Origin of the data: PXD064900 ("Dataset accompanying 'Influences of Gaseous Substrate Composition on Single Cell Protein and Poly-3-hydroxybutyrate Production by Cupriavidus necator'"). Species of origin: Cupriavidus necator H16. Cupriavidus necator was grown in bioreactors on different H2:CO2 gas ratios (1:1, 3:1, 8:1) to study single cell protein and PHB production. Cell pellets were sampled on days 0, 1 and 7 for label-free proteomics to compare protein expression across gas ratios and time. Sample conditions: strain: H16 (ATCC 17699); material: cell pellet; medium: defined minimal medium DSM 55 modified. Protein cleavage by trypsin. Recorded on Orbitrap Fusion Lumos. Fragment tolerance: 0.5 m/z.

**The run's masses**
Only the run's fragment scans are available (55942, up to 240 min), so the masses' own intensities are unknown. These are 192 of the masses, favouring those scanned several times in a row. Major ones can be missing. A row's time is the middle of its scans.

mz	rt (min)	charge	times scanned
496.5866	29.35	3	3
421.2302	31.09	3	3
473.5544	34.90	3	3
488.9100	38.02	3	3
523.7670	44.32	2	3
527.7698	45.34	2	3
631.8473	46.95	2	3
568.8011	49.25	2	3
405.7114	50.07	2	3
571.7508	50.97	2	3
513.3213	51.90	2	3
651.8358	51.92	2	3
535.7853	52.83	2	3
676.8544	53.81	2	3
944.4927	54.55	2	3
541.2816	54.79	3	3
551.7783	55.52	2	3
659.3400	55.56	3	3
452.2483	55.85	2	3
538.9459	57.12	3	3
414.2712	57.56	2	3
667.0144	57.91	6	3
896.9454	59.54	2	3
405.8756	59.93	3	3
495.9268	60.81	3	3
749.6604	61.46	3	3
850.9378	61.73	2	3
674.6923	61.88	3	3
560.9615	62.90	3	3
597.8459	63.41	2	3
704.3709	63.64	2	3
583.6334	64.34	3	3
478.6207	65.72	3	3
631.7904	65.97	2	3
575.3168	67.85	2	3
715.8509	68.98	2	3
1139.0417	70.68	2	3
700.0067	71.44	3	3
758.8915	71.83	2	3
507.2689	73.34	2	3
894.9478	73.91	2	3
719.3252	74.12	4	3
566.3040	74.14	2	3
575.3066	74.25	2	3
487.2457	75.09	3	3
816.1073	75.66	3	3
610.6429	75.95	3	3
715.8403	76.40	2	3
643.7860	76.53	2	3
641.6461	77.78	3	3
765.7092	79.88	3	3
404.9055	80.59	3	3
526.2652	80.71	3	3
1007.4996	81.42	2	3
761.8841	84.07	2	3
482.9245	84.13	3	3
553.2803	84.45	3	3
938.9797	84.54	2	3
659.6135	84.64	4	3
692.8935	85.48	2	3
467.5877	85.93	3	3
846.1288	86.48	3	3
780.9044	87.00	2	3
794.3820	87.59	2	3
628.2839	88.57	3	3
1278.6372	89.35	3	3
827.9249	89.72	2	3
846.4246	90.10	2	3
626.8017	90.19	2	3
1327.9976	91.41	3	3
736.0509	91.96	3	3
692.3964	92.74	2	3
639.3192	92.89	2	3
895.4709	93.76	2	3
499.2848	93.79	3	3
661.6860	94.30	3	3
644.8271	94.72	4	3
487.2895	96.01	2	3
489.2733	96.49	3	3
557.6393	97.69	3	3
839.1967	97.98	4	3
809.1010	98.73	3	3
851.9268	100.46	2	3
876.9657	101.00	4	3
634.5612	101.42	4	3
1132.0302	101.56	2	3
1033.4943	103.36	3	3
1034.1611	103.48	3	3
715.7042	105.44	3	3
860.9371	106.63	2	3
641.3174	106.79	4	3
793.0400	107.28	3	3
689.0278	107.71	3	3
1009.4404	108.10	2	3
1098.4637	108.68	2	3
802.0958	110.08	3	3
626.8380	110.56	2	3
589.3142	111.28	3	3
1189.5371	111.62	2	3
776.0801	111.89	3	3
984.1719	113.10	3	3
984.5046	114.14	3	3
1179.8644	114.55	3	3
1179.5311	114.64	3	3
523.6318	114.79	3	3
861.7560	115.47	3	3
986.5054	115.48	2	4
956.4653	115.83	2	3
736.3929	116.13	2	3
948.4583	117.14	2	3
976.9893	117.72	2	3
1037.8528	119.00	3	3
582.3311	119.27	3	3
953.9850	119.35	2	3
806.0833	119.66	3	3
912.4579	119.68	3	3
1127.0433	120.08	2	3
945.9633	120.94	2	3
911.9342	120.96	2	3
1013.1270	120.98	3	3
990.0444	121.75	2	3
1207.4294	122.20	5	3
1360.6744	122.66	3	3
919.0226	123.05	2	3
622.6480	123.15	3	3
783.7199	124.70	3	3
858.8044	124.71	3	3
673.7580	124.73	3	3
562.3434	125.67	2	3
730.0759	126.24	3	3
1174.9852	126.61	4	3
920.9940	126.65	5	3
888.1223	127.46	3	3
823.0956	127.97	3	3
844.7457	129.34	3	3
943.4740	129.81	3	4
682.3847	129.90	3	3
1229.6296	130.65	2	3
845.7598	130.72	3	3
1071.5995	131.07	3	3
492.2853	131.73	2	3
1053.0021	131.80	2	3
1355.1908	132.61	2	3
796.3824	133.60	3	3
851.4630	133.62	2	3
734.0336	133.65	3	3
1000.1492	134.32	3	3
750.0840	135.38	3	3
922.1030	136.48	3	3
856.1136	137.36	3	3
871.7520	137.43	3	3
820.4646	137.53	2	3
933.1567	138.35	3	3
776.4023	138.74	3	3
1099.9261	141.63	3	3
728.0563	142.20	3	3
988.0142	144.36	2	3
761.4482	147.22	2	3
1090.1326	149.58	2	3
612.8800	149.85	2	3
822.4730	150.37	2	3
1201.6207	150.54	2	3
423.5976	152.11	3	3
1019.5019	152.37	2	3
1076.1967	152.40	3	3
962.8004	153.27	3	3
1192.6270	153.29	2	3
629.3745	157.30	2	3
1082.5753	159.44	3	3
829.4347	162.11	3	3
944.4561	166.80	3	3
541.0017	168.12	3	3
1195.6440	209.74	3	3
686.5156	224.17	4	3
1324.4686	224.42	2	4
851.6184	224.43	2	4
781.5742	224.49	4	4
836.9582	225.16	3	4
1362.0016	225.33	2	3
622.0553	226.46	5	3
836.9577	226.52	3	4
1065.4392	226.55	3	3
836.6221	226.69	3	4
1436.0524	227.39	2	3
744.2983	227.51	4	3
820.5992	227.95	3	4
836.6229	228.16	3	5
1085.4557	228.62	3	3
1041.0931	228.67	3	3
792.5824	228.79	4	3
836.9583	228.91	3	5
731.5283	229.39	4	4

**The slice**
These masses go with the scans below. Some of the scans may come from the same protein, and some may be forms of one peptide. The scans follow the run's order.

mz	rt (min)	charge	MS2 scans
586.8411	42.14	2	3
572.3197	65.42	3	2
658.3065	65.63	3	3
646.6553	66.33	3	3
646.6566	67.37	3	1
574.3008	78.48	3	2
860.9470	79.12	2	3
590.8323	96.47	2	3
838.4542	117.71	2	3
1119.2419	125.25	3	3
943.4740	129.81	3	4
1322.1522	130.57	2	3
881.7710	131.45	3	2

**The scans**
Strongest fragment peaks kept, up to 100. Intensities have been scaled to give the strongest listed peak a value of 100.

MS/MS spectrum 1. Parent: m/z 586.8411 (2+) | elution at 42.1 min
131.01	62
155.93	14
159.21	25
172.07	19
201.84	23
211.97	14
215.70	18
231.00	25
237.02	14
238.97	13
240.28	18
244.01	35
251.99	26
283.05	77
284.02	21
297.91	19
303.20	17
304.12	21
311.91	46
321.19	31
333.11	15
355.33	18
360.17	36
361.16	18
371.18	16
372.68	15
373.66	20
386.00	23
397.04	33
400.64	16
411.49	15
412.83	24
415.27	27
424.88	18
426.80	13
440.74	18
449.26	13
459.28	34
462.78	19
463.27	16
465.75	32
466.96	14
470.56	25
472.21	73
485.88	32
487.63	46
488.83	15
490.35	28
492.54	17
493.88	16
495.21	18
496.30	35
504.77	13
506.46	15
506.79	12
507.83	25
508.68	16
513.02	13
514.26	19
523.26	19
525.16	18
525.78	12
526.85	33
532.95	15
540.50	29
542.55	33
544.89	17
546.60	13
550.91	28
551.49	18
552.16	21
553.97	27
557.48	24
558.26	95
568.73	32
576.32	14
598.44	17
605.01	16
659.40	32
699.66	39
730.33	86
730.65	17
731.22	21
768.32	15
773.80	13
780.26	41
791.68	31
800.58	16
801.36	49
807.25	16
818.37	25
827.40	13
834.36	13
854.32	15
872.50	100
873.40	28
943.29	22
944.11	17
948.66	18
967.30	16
First choice: GATAAAATVVGKR
How sure: confident, 99%
Competing matches: n/a
Matched peaks: y_9 (872.50) | y_5 or y_12++ (558.26) | y_7 (730.33) | b_4-H2O (283.05) | y_10++ (472.21) | y_8 (801.36) | y_3 (360.17) | y_4 (459.28) | y_6 (659.40) | y_9 isotope (873.40) | b_7 (514.26) | y_2 (303.20) | b_3-H2O (211.97)

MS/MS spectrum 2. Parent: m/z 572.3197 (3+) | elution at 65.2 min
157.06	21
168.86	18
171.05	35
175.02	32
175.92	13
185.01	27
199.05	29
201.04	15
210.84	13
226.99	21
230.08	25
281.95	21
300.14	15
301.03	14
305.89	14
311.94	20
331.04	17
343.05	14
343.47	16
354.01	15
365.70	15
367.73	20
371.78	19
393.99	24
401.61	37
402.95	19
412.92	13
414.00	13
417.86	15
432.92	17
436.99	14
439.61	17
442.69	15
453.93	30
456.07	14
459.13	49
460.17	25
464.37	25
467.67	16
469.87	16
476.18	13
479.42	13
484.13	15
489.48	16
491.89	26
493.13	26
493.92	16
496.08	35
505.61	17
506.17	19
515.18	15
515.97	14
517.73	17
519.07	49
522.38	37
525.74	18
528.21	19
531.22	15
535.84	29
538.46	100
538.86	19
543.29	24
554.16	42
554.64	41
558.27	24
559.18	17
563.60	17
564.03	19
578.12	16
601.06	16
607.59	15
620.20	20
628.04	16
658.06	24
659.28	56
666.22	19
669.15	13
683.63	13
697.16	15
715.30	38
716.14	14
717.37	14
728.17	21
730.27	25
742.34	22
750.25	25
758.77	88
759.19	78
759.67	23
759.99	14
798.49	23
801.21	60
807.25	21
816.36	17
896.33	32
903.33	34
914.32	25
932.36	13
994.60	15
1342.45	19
Relative to scan 1, the neutral mass is about 542.27 Da heavier. The peaks in common include that scan's y_4, y_6, y_7 and y_8.
First choice: ELDGKGATAAAATVVGKR
How sure: confident, 99%
Competing matches: n/a
Matched peaks: y_8 (801.21) | y_6 (659.28) | y_4 (459.13) | y_11++ (522.38) | y_8++ (401.61) | b_10-H2O (896.33) | y_1 (175.02) | b_11++ (493.13) | y_7 (730.27) | b_10 (914.32) | y_5 (558.27) | y_7++ (365.70) | a_5 (515.18)

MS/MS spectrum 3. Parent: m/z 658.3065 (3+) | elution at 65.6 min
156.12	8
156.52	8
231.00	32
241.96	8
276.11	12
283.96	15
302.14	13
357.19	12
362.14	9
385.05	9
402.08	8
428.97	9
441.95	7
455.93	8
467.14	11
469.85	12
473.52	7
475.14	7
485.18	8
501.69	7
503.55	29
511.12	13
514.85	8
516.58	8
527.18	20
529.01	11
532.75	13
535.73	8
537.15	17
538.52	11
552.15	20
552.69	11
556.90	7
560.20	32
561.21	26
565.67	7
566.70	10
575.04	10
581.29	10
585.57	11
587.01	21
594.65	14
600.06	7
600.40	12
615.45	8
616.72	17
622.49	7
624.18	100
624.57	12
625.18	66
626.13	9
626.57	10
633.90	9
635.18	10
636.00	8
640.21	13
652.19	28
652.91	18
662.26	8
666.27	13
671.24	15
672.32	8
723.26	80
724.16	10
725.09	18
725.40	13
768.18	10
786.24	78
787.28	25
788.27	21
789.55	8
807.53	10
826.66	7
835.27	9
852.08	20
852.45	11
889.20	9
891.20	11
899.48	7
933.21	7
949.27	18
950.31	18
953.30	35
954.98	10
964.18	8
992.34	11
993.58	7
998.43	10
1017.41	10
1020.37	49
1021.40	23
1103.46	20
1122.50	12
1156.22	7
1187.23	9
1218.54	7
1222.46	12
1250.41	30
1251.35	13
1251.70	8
First choice: SRIQDADYATEVSNM[+15.9949]TR
How sure: confident, 99%
Competing matches: n/a
Matched peaks: y_5 (624.18) | y_6 (723.26) | b_7 (786.24) | b_9 (1020.37) | y_8 (953.30) | b_11 (1250.41) | b_7 isotope (787.28) | b_9 isotope (1021.40) | b_10-H2O++ (552.15) | b_8 (949.27) | y_4 (537.15) | b_6 (671.24) | y_10++ (594.65) | b_9++ (511.12) | b_11 isotope (1251.35) | y_2 (276.11) | b_3 (357.19) | b_4-H2O (467.14) | y_6 isotope (724.16) | y_6++ (362.14) | y_7-NH3 (835.27) | b_6 isotope (672.32) | b_4 (485.18) | b_5 (600.06) | b_9-H2O++ (501.69) | b_8++ (475.14)

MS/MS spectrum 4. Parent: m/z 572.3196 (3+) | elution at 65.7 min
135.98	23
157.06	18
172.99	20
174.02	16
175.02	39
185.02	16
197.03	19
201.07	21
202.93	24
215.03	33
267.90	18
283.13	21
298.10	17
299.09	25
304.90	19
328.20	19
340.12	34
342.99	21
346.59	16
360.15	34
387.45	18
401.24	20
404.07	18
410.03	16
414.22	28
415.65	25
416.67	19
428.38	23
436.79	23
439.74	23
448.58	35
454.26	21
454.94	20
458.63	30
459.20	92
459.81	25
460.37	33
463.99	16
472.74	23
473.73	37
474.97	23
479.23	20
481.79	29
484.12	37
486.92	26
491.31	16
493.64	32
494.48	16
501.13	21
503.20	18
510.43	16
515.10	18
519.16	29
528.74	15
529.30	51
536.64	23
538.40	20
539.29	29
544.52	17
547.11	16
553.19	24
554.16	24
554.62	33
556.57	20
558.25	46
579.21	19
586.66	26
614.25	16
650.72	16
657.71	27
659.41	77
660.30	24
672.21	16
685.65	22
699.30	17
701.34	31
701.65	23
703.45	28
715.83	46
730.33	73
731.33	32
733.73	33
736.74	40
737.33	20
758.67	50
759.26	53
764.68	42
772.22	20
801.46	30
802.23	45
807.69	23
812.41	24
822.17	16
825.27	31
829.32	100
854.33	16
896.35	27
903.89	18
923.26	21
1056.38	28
Same precursor as scan 2. Recurring here: that scan's y_1, y_4, y_5, y_6, y_7 and y_8.
First choice: ELDGKGATAAAATVVGKR
How sure: confident, 99%
Competing matches: n/a
Matched peaks: y_4 (459.20) | y_6 (659.41) | y_7 (730.33) | y_5 (558.25) | y_16++ (736.74) | y_1 (175.02) | y_3 (360.15) | a_2 (215.03) | b_11++ (493.64) | y_7 isotope (731.33) | y_8 (801.46) | b_12 (1056.38) | b_10-H2O (896.35) | y_13++ (586.66) | y_6 isotope (660.30) | y_10++ (472.74) | y_9++ (436.79) | b_8 (772.22) | b_13++ (579.21) | y_1-H2O (157.06) | y_14++ (650.72) | b_12++ (528.74)

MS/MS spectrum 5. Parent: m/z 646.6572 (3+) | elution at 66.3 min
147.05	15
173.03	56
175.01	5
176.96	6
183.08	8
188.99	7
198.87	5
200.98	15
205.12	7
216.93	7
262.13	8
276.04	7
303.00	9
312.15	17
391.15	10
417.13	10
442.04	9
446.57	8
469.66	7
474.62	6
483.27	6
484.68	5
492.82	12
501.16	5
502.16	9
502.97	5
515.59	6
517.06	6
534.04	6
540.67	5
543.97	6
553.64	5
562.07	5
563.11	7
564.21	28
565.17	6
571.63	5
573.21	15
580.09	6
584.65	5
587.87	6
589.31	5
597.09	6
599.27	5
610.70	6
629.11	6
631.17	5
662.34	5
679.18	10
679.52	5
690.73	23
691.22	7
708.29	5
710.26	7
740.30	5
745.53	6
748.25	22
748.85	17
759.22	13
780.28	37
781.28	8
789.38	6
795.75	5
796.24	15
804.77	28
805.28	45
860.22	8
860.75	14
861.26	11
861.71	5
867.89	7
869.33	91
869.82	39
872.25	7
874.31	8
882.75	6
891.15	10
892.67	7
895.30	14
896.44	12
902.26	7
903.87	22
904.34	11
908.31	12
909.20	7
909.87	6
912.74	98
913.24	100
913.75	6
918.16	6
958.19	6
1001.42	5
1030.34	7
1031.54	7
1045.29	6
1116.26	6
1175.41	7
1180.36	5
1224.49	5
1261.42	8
First choice: LSEIDRTSQQTDFNGVK
How sure: confident, 99%
Competing matches: n/a
Matched peaks: y_16++ (913.24) | y_15++ (869.33) | a_2 (173.03) | y_14++ (805.28) | y_7 (780.28) | y_5 (564.21) | y_12++ (690.73) | y_13++ (748.25) | y_16-H2O++ (903.87) | b_3-H2O (312.15) | b_2 (200.98) | y_1 (147.05) | y_8 (908.31) | y_6 (679.18) | y_4 (417.13) | y_7++ (391.15) | y_3 (303.00) | y_7 isotope (781.28) | y_8 isotope (909.20) | b_9 (1030.34) | y_5 isotope (565.17) | y_11 (1224.49)

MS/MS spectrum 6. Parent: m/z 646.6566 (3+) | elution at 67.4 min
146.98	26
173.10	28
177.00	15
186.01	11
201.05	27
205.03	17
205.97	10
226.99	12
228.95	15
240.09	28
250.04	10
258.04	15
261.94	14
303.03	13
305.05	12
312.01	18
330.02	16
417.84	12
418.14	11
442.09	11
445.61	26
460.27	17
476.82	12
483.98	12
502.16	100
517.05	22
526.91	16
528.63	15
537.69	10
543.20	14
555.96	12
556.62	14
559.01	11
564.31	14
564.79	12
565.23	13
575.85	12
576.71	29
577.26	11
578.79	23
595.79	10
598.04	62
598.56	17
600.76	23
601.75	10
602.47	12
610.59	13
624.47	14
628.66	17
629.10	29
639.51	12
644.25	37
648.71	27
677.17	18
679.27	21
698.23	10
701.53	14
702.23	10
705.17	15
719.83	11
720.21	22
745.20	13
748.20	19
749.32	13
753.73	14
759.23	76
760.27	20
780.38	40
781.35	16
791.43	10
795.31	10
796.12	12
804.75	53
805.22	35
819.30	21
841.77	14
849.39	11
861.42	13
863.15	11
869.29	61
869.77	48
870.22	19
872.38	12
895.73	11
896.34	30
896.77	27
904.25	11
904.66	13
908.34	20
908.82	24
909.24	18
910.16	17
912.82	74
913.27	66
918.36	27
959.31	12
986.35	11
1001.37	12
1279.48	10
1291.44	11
The same precursor as scan 5. Shared peaks include that scan's y_1, y_3, y_5, y_6, y_7, y_8, y_15++ and y_16++.
First choice: LSEIDRTSQQTDFNGVK
How sure: confident, 99%
Competing matches: n/a
Matched peaks: y_16++ (912.82) | y_15++ (869.29) | y_14++ (804.75) | y_7 (780.38) | b_16++ (896.34) | a_2 (173.10) | b_2 (201.05) | y_1 (146.98) | y_6 (679.27) | y_8 (908.34) | y_7 isotope (781.35) | b_3 (330.02) | y_5 (564.31) | y_3 (303.03)

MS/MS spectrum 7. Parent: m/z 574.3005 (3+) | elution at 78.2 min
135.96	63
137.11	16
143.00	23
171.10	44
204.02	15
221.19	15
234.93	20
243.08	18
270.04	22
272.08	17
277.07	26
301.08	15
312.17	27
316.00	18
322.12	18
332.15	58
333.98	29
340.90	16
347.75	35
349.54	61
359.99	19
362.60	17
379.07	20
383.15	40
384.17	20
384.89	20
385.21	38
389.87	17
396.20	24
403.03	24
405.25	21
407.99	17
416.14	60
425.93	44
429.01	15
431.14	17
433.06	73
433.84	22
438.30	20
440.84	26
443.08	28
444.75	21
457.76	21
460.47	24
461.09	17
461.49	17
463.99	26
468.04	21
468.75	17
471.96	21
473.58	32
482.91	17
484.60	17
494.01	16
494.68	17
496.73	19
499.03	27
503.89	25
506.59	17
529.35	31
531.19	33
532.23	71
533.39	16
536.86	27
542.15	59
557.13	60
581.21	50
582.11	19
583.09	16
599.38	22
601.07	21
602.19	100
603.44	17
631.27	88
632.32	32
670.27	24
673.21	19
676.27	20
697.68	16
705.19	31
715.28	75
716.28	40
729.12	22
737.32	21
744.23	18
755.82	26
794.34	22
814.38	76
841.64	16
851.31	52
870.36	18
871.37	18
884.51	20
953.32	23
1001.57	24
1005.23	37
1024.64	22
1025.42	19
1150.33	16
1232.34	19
First choice: VANDAAGVATGYVTVQGK
How sure: confident, 99%
Competing matches: n/a
Matched peaks: y_6 (631.27) | y_5 (532.23) | immonium Y (135.96) | b_6 (542.15) | y_3 (332.15) | y_8 (851.31) | b_7-H2O or y_12-H2O++ (581.21) | b_2 (171.10) | b_9++ (385.21) | y_6 isotope (632.32) | b_12-H2O++ (536.86) | a_8 (670.27) | a_2 (143.00) | y_7 (794.34) | b_10 (870.36) | y_4 (431.14) | y_5 isotope (533.39) | y_2 (204.02)

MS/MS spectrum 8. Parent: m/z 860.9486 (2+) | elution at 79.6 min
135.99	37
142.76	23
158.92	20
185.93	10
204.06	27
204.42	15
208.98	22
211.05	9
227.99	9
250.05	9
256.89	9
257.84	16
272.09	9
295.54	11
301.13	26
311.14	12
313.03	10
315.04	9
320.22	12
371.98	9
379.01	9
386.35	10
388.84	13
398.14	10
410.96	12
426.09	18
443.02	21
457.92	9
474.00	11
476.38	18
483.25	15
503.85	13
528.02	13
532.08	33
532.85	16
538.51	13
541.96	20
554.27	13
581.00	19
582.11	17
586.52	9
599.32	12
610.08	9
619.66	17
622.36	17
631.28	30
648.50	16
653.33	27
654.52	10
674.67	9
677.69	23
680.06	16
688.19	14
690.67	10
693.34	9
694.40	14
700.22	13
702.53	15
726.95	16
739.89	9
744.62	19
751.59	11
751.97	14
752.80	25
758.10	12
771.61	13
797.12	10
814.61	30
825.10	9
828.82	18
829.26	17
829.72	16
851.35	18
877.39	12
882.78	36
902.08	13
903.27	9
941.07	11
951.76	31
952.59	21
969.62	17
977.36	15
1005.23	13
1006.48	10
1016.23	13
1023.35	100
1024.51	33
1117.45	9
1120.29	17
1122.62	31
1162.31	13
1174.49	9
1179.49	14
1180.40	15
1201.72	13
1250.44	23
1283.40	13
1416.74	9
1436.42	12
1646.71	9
The same neutral mass as scan 7, at another charge. Recurring here: scan 7's b_6, y_2, y_5, y_6 and y_8.
First choice: VANDAAGVATGYVTVQGK
How sure: confident, 99%
Competing matches: n/a
Matched peaks: y_10 (1023.35) | immonium Y (135.99) | y_5 (532.08) | y_10 isotope (1024.51) | y_11 (1122.62) | y_6 (631.28) | y_2 (204.06) | y_13 (1250.44) | b_6 (541.96) | y_8 (851.35) | y_12 (1179.49) | b_7 (599.32) | y_2-H2O (185.93) | y_3-NH3 (315.04)

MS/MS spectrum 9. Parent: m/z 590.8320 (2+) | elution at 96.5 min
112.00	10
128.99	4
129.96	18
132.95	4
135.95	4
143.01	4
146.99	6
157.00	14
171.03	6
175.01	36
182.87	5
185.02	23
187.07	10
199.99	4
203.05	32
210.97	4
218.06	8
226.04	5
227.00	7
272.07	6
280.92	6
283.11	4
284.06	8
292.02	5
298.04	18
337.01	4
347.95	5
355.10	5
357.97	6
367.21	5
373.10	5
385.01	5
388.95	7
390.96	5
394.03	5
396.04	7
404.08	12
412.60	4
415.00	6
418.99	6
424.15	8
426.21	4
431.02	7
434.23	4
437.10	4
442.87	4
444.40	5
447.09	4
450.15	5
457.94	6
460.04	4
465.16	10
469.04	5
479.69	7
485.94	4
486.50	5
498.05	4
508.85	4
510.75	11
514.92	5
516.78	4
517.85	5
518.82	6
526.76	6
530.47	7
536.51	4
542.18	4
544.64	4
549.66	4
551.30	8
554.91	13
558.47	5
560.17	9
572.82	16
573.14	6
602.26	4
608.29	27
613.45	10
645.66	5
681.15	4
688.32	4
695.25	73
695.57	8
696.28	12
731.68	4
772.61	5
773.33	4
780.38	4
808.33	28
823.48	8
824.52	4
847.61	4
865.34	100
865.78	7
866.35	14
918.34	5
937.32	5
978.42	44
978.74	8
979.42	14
First choice: TTLGLSGFSVAK
How sure: confident, 99%
Competing matches: n/a
Matched peaks: y_9 (865.34) | y_7 (695.25) | y_10 (978.42) | a_2 (175.01) | b_2 (203.05) | y_8 (808.33) | y_6 (608.29) | b_2-H2O (185.02) | b_3-H2O (298.04) | y_1-NH3 (129.96) | y_4 (404.08) | y_2 (218.06) | y_5 (551.30) | y_1 (146.99) | b_6 (573.14) | b_4-H2O (355.10) | b_4 (373.10) | y_2-H2O (199.99) | y_1-H2O (128.99)

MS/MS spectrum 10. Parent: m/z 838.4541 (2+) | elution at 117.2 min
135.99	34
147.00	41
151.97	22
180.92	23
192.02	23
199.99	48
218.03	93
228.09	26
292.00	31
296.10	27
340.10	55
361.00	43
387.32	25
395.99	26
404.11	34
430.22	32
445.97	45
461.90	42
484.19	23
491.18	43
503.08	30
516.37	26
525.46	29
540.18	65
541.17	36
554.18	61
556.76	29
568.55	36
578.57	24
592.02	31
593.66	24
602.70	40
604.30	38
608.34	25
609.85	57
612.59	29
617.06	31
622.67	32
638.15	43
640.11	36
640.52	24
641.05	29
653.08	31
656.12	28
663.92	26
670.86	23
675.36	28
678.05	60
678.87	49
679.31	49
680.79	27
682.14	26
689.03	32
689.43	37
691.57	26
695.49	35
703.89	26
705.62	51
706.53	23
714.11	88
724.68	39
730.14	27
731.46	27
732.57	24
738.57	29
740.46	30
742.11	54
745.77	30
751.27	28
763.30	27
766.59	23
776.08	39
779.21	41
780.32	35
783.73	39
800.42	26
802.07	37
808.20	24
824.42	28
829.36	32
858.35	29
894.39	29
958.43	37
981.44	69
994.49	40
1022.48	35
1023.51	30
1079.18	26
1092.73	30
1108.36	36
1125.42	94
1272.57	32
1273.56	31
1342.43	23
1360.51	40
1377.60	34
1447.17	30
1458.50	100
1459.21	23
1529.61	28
Relative to scan 9, the neutral mass is about 495.24 Da heavier. The peaks in common include that scan's y_1, y_2, y_4 and y_6.
First choice: [-17.0265]-QIDRTTLGLSGFSVAK
How sure: confident, 99%
Competing matches: n/a
Matched peaks: b_11 (1125.42) | y_2 (218.03) | b_9 (981.44) | y_11++ (540.18) | b_3 (340.10) | y_2-H2O (199.99) | y_1 (147.00) | y_4 (404.11) | precursor-H2O++ (829.36) | b_12 (1272.57) | b_12 isotope (1273.56) | b_15 (1529.61) | y_6 (608.34)

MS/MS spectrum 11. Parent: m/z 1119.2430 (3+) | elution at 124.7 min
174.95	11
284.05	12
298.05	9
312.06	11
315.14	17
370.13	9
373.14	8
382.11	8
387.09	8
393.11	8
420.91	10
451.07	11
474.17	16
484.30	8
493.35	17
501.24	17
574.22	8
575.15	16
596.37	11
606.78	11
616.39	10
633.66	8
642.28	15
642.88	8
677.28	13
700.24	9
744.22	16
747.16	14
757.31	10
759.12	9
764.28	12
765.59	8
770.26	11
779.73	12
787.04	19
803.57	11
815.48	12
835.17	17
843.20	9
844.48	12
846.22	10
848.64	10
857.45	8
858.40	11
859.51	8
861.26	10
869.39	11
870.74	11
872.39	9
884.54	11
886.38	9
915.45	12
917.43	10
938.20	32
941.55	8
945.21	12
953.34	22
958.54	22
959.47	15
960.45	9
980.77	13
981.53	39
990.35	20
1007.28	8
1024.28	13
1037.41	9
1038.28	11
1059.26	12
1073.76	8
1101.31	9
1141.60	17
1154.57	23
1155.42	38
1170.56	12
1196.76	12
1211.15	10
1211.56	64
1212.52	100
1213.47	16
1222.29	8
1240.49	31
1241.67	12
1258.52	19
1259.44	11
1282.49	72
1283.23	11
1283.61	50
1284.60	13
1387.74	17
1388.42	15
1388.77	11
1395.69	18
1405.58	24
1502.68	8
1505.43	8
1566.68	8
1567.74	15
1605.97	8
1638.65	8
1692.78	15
First choice: ATGAVKLNEADVAFDDTANGIAGPVTLQDQVVR
How sure: confident, 98%
Competing matches: n/a
Matched peaks: a_13 (1212.52) | y_12 (1282.49) | y_11 (1211.56) | b_13 (1240.49) | y_10 (1154.57) | y_8 (958.54) | y_13 (1395.69) | y_4 (501.24) | b_14 (1387.74) | y_6 (744.22) | y_8 isotope (959.47) | b_13 isotope (1241.67) | b_9 (884.54) | y_1 (174.95) | y_5 (616.39) | b_23++ (1101.31) | b_21++ (1037.41) | b_5-H2O (382.11) | y_3 (373.14) | y_7 (857.45) | y_4-NH3 (484.30) | y_15 (1566.68) | y_8-NH3 (941.55) | b_15 (1502.68)

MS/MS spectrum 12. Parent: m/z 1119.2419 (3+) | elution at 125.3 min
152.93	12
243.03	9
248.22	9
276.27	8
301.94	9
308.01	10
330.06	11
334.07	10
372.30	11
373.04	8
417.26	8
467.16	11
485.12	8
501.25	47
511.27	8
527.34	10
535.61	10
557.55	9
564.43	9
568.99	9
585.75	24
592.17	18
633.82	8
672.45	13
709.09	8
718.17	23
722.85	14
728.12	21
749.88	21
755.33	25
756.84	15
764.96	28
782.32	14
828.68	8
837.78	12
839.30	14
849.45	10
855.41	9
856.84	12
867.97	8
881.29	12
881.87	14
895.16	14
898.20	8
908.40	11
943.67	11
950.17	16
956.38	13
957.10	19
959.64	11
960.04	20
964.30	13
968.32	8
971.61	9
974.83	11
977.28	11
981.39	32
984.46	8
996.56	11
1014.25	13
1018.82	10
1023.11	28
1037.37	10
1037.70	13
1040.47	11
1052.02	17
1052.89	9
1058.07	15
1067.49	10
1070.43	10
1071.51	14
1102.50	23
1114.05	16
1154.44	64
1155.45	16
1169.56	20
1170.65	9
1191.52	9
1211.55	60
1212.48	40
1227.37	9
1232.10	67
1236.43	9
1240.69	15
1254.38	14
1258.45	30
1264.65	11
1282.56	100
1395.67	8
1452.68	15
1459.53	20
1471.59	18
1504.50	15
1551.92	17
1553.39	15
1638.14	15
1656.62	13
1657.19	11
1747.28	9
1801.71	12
The same precursor as scan 11. Shared peaks include that scan's b_13, b_21++, y_4, y_10, y_11, y_12 and y_13.
First choice: ATGAVKLNEADVAFDDTANGIAGPVTLQDQVVR
How sure: probable, 90%
Competing matches: n/a
Matched peaks: y_12 (1282.56) | y_10 (1154.44) | y_11 (1211.55) | y_4 (501.25) | y_11 isotope (1212.48) | b_20++ (981.39) | b_8 (755.33) | b_12 (1169.56) | y_10 isotope (1155.45) | b_13 (1240.69) | y_14 (1452.68) | b_21++ (1037.70) | y_9-NH3 (1040.47) | b_11++ (535.61) | b_11 (1070.43) | b_12 isotope (1170.65) | y_24++ (1236.43) | b_6-NH3 (511.27) | y_13 (1395.67)

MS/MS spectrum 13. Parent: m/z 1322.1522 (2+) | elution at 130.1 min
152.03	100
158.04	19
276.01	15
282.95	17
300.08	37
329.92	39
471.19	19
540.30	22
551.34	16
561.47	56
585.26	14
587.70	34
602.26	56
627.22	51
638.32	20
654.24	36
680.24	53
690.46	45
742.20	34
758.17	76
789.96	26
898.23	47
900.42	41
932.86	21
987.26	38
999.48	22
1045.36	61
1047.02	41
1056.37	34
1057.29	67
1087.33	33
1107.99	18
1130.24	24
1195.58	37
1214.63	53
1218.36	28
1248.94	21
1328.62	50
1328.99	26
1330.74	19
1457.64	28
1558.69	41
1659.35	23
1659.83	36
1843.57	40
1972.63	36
First choice: NANDGISLAQTTEGALTEVNNNLQR
How sure: probable, 90%
Competing matches: n/a
Matched peaks: y_6 (758.17) | y_5-NH3 (627.22) | y_12 (1328.62) | y_14 (1558.69) | b_3 (300.08) | y_15 (1659.83) | b_7-H2O (654.24) | y_9 (1087.33) | y_13 (1457.64) | a_2 or y_1-NH3 (158.04) | b_3-NH3 (282.95) | b_6 (585.26)

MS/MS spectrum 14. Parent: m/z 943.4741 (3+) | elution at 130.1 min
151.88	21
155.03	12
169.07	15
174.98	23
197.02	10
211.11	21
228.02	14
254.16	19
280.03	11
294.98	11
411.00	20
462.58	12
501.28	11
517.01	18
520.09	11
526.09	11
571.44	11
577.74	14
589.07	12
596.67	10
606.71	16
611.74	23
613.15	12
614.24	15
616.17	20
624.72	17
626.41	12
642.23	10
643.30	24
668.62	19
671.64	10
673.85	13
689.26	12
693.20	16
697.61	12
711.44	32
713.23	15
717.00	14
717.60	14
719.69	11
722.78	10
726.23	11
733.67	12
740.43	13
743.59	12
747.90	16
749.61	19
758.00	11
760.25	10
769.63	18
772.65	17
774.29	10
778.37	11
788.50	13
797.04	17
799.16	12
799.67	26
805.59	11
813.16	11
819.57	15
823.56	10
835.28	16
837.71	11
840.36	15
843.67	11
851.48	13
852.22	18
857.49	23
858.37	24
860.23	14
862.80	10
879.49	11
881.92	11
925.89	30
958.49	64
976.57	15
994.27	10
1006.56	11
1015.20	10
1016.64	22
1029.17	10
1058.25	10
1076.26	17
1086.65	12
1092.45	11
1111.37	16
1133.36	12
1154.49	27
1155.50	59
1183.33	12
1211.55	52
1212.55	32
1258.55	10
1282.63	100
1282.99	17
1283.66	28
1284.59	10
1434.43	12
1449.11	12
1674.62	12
Against scan 12, this peptide measures about 527.30 Da lighter. Shared peaks include that scan's y_4, y_10, y_11 and y_12. Moved by the same mass: scan 12's b_8 to 228.02 (b_2 here), b_12 to 642.23 (b_6 here), b_13 to 713.23 (b_7 here).
First choice: LNEADVAFDDTANGIAGPVTLQDQVVR
How sure: confident, 99%
Competing matches: n/a
Matched peaks: y_12 (1282.63) | y_8 (958.49) | b_23-H2O++ (1155.50) | y_11 (1211.55) | y_11 isotope (1212.55) | y_10 (1154.49) | y_7 (857.49) | y_1 (174.98) | y_5 (616.17) | b_4-NH3 (411.00) | y_7-NH3 (840.36) | y_16++ (819.57) | b_7 (713.23) | y_10++ (577.74) | b_8 (860.23) | b_2 (228.02) | b_17 (1674.62) | b_5-NH3 (526.09) | y_4 (501.28) | b_17++ (837.71) | b_6 (642.23)

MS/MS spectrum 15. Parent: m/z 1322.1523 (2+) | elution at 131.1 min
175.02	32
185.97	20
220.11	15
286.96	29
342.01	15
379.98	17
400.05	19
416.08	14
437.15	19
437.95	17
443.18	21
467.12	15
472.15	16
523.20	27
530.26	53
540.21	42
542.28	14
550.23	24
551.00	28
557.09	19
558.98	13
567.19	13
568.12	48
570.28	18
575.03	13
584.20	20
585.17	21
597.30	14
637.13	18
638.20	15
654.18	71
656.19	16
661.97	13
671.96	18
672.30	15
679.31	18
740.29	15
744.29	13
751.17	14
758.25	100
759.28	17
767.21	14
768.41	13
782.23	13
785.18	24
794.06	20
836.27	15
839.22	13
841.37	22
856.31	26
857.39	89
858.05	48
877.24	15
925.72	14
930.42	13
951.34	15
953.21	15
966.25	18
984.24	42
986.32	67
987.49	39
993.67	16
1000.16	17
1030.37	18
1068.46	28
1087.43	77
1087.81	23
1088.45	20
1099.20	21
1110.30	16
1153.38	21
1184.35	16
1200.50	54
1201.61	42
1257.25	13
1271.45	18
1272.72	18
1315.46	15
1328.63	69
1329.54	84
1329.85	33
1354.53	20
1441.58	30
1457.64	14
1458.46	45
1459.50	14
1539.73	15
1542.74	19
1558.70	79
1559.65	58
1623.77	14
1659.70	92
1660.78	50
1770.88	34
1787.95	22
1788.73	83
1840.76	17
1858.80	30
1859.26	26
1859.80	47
The same precursor as scan 13. Shared peaks include that scan's b_6, y_6, y_9, y_12, y_13, y_14 and y_15.
First choice: NANDGISLAQTTEGALTEVNNNLQR
How sure: confident, 99%
Competing matches: n/a
Matched peaks: y_6 (758.25) | y_15 (1659.70) | y_7 (857.39) | y_14 (1558.70) | y_9 (1087.43) | b_7-H2O (654.18) | y_12 (1328.63) | y_8 (986.32) | y_14 isotope (1559.65) | y_10 (1200.50) | y_4 (530.26) | y_15 isotope (1660.78) | b_6-NH3 (568.12) | b_10 (984.24) | y_10 isotope (1201.61) | y_8 isotope (987.49) | y_1 (175.02) | y_17 (1858.80) | b_11-NH3 (1068.46) | b_9 (856.31) | b_8 (785.18) | b_6 (585.17) | b_2 (185.97) | b_14-H2O (1354.53) | a_6 (557.09) | y_11 (1271.45) | y_17-H2O (1840.76) | y_6 isotope (759.28) | b_5 (472.15) | b_13 (1315.46) | y_6-H2O (740.29) | b_7 (672.30) | y_13 (1457.64) | y_3 (416.08) | b_8-H2O (767.21) | b_6-H2O (567.19) | b_9-NH3 (839.22)

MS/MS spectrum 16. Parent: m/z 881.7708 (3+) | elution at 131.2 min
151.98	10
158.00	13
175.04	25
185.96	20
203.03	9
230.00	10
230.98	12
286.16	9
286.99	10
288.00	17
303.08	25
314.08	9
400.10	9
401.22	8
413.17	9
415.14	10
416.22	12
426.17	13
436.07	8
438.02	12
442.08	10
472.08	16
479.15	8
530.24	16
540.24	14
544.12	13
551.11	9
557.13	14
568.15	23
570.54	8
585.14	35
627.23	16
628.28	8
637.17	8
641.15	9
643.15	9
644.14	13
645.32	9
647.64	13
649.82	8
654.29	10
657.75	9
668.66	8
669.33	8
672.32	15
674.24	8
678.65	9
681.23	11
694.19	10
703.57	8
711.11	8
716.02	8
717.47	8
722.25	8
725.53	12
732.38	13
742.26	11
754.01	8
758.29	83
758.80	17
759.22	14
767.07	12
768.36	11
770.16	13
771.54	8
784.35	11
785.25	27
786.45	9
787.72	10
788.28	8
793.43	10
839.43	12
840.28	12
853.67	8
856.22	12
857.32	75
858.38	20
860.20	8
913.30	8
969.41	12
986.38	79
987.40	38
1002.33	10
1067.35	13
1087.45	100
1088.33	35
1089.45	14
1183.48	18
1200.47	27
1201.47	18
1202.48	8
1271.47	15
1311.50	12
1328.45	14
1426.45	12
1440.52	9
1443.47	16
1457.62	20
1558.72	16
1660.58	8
Same neutral mass as scan 15, in a different charge state and at about the same time. Recurring here: that scan's y_7, y_8, y_9, y_10, y_11, y_12, y_13 and y_14.
First choice: NANDGISLAQTTEGALTEVNNNLQR
How sure: confident, 99%
Competing matches: n/a
Matched peaks: y_9 (1087.45) | y_6 (758.29) | y_8 (986.38) | y_7 (857.32) | y_8 isotope (987.40) | b_6 (585.14) | y_9 isotope (1088.33) | b_8 (785.25) | y_10 (1200.47) | y_2 (303.08) | y_1 (175.04) | b_6-NH3 (568.15) | y_7 isotope (858.38) | b_2 (185.96) | y_13 (1457.62) | y_10 isotope (1201.47) | y_10-NH3 (1183.48) | y_4 (530.24) | b_5 (472.08) | y_5-NH3 (627.23) | y_14 (1558.72) | b_7 (672.32) | y_11 (1271.47) | y_12 (1328.45) | a_6 (557.13) | y_5 or a_7 (644.14) | a_2 or y_1-NH3 (158.00) | y_8-NH3 (969.41) | y_3 (416.22) | b_9 (856.22) | b_4 (415.14) | y_2++ (151.98) | y_5-NH3 isotope (628.28) | b_15++ (722.25)

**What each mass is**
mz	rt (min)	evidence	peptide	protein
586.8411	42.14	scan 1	GATAAAATVVGKR	rplR
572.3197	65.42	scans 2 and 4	ELDGKGATAAAATVVGKR	rplR
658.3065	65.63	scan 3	SRIQDADYATEVSNM[+15.9949]TR	fliC
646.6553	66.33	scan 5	LSEIDRTSQQTDFNGVK	fliC
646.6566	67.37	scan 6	LSEIDRTSQQTDFNGVK	fliC
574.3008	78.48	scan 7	VANDAAGVATGYVTVQGK	fliC
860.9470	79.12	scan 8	VANDAAGVATGYVTVQGK	fliC
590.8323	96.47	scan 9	TTLGLSGFSVAK	fliC
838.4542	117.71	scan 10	[-17.0265]-QIDRTTLGLSGFSVAK	fliC
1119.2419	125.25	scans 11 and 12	ATGAVKLNEADVAFDDTANGIAGPVTLQDQVVR	fliC
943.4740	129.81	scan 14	LNEADVAFDDTANGIAGPVTLQDQVVR	fliC
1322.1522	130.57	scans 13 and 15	NANDGISLAQTTEGALTEVNNNLQR	fliC
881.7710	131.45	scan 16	NANDGISLAQTTEGALTEVNNNLQR	fliC

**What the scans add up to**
- Scans 1, 2 and 4: 2 peptides of Large ribosomal subunit protein uL18 (rplR, Q0K635). These scans cover residues 62-79 of its 119 residues.
- Scans 3, 5, 6, 7, 8, 9, 10, 11, 12, 13, 14, 15 and 16: 8 peptides of Flagellin (fliC, Q0JYN2). These scans cover residues 67-91, 120-136, 162-177, 255-305 and 392-408 of its 435 residues.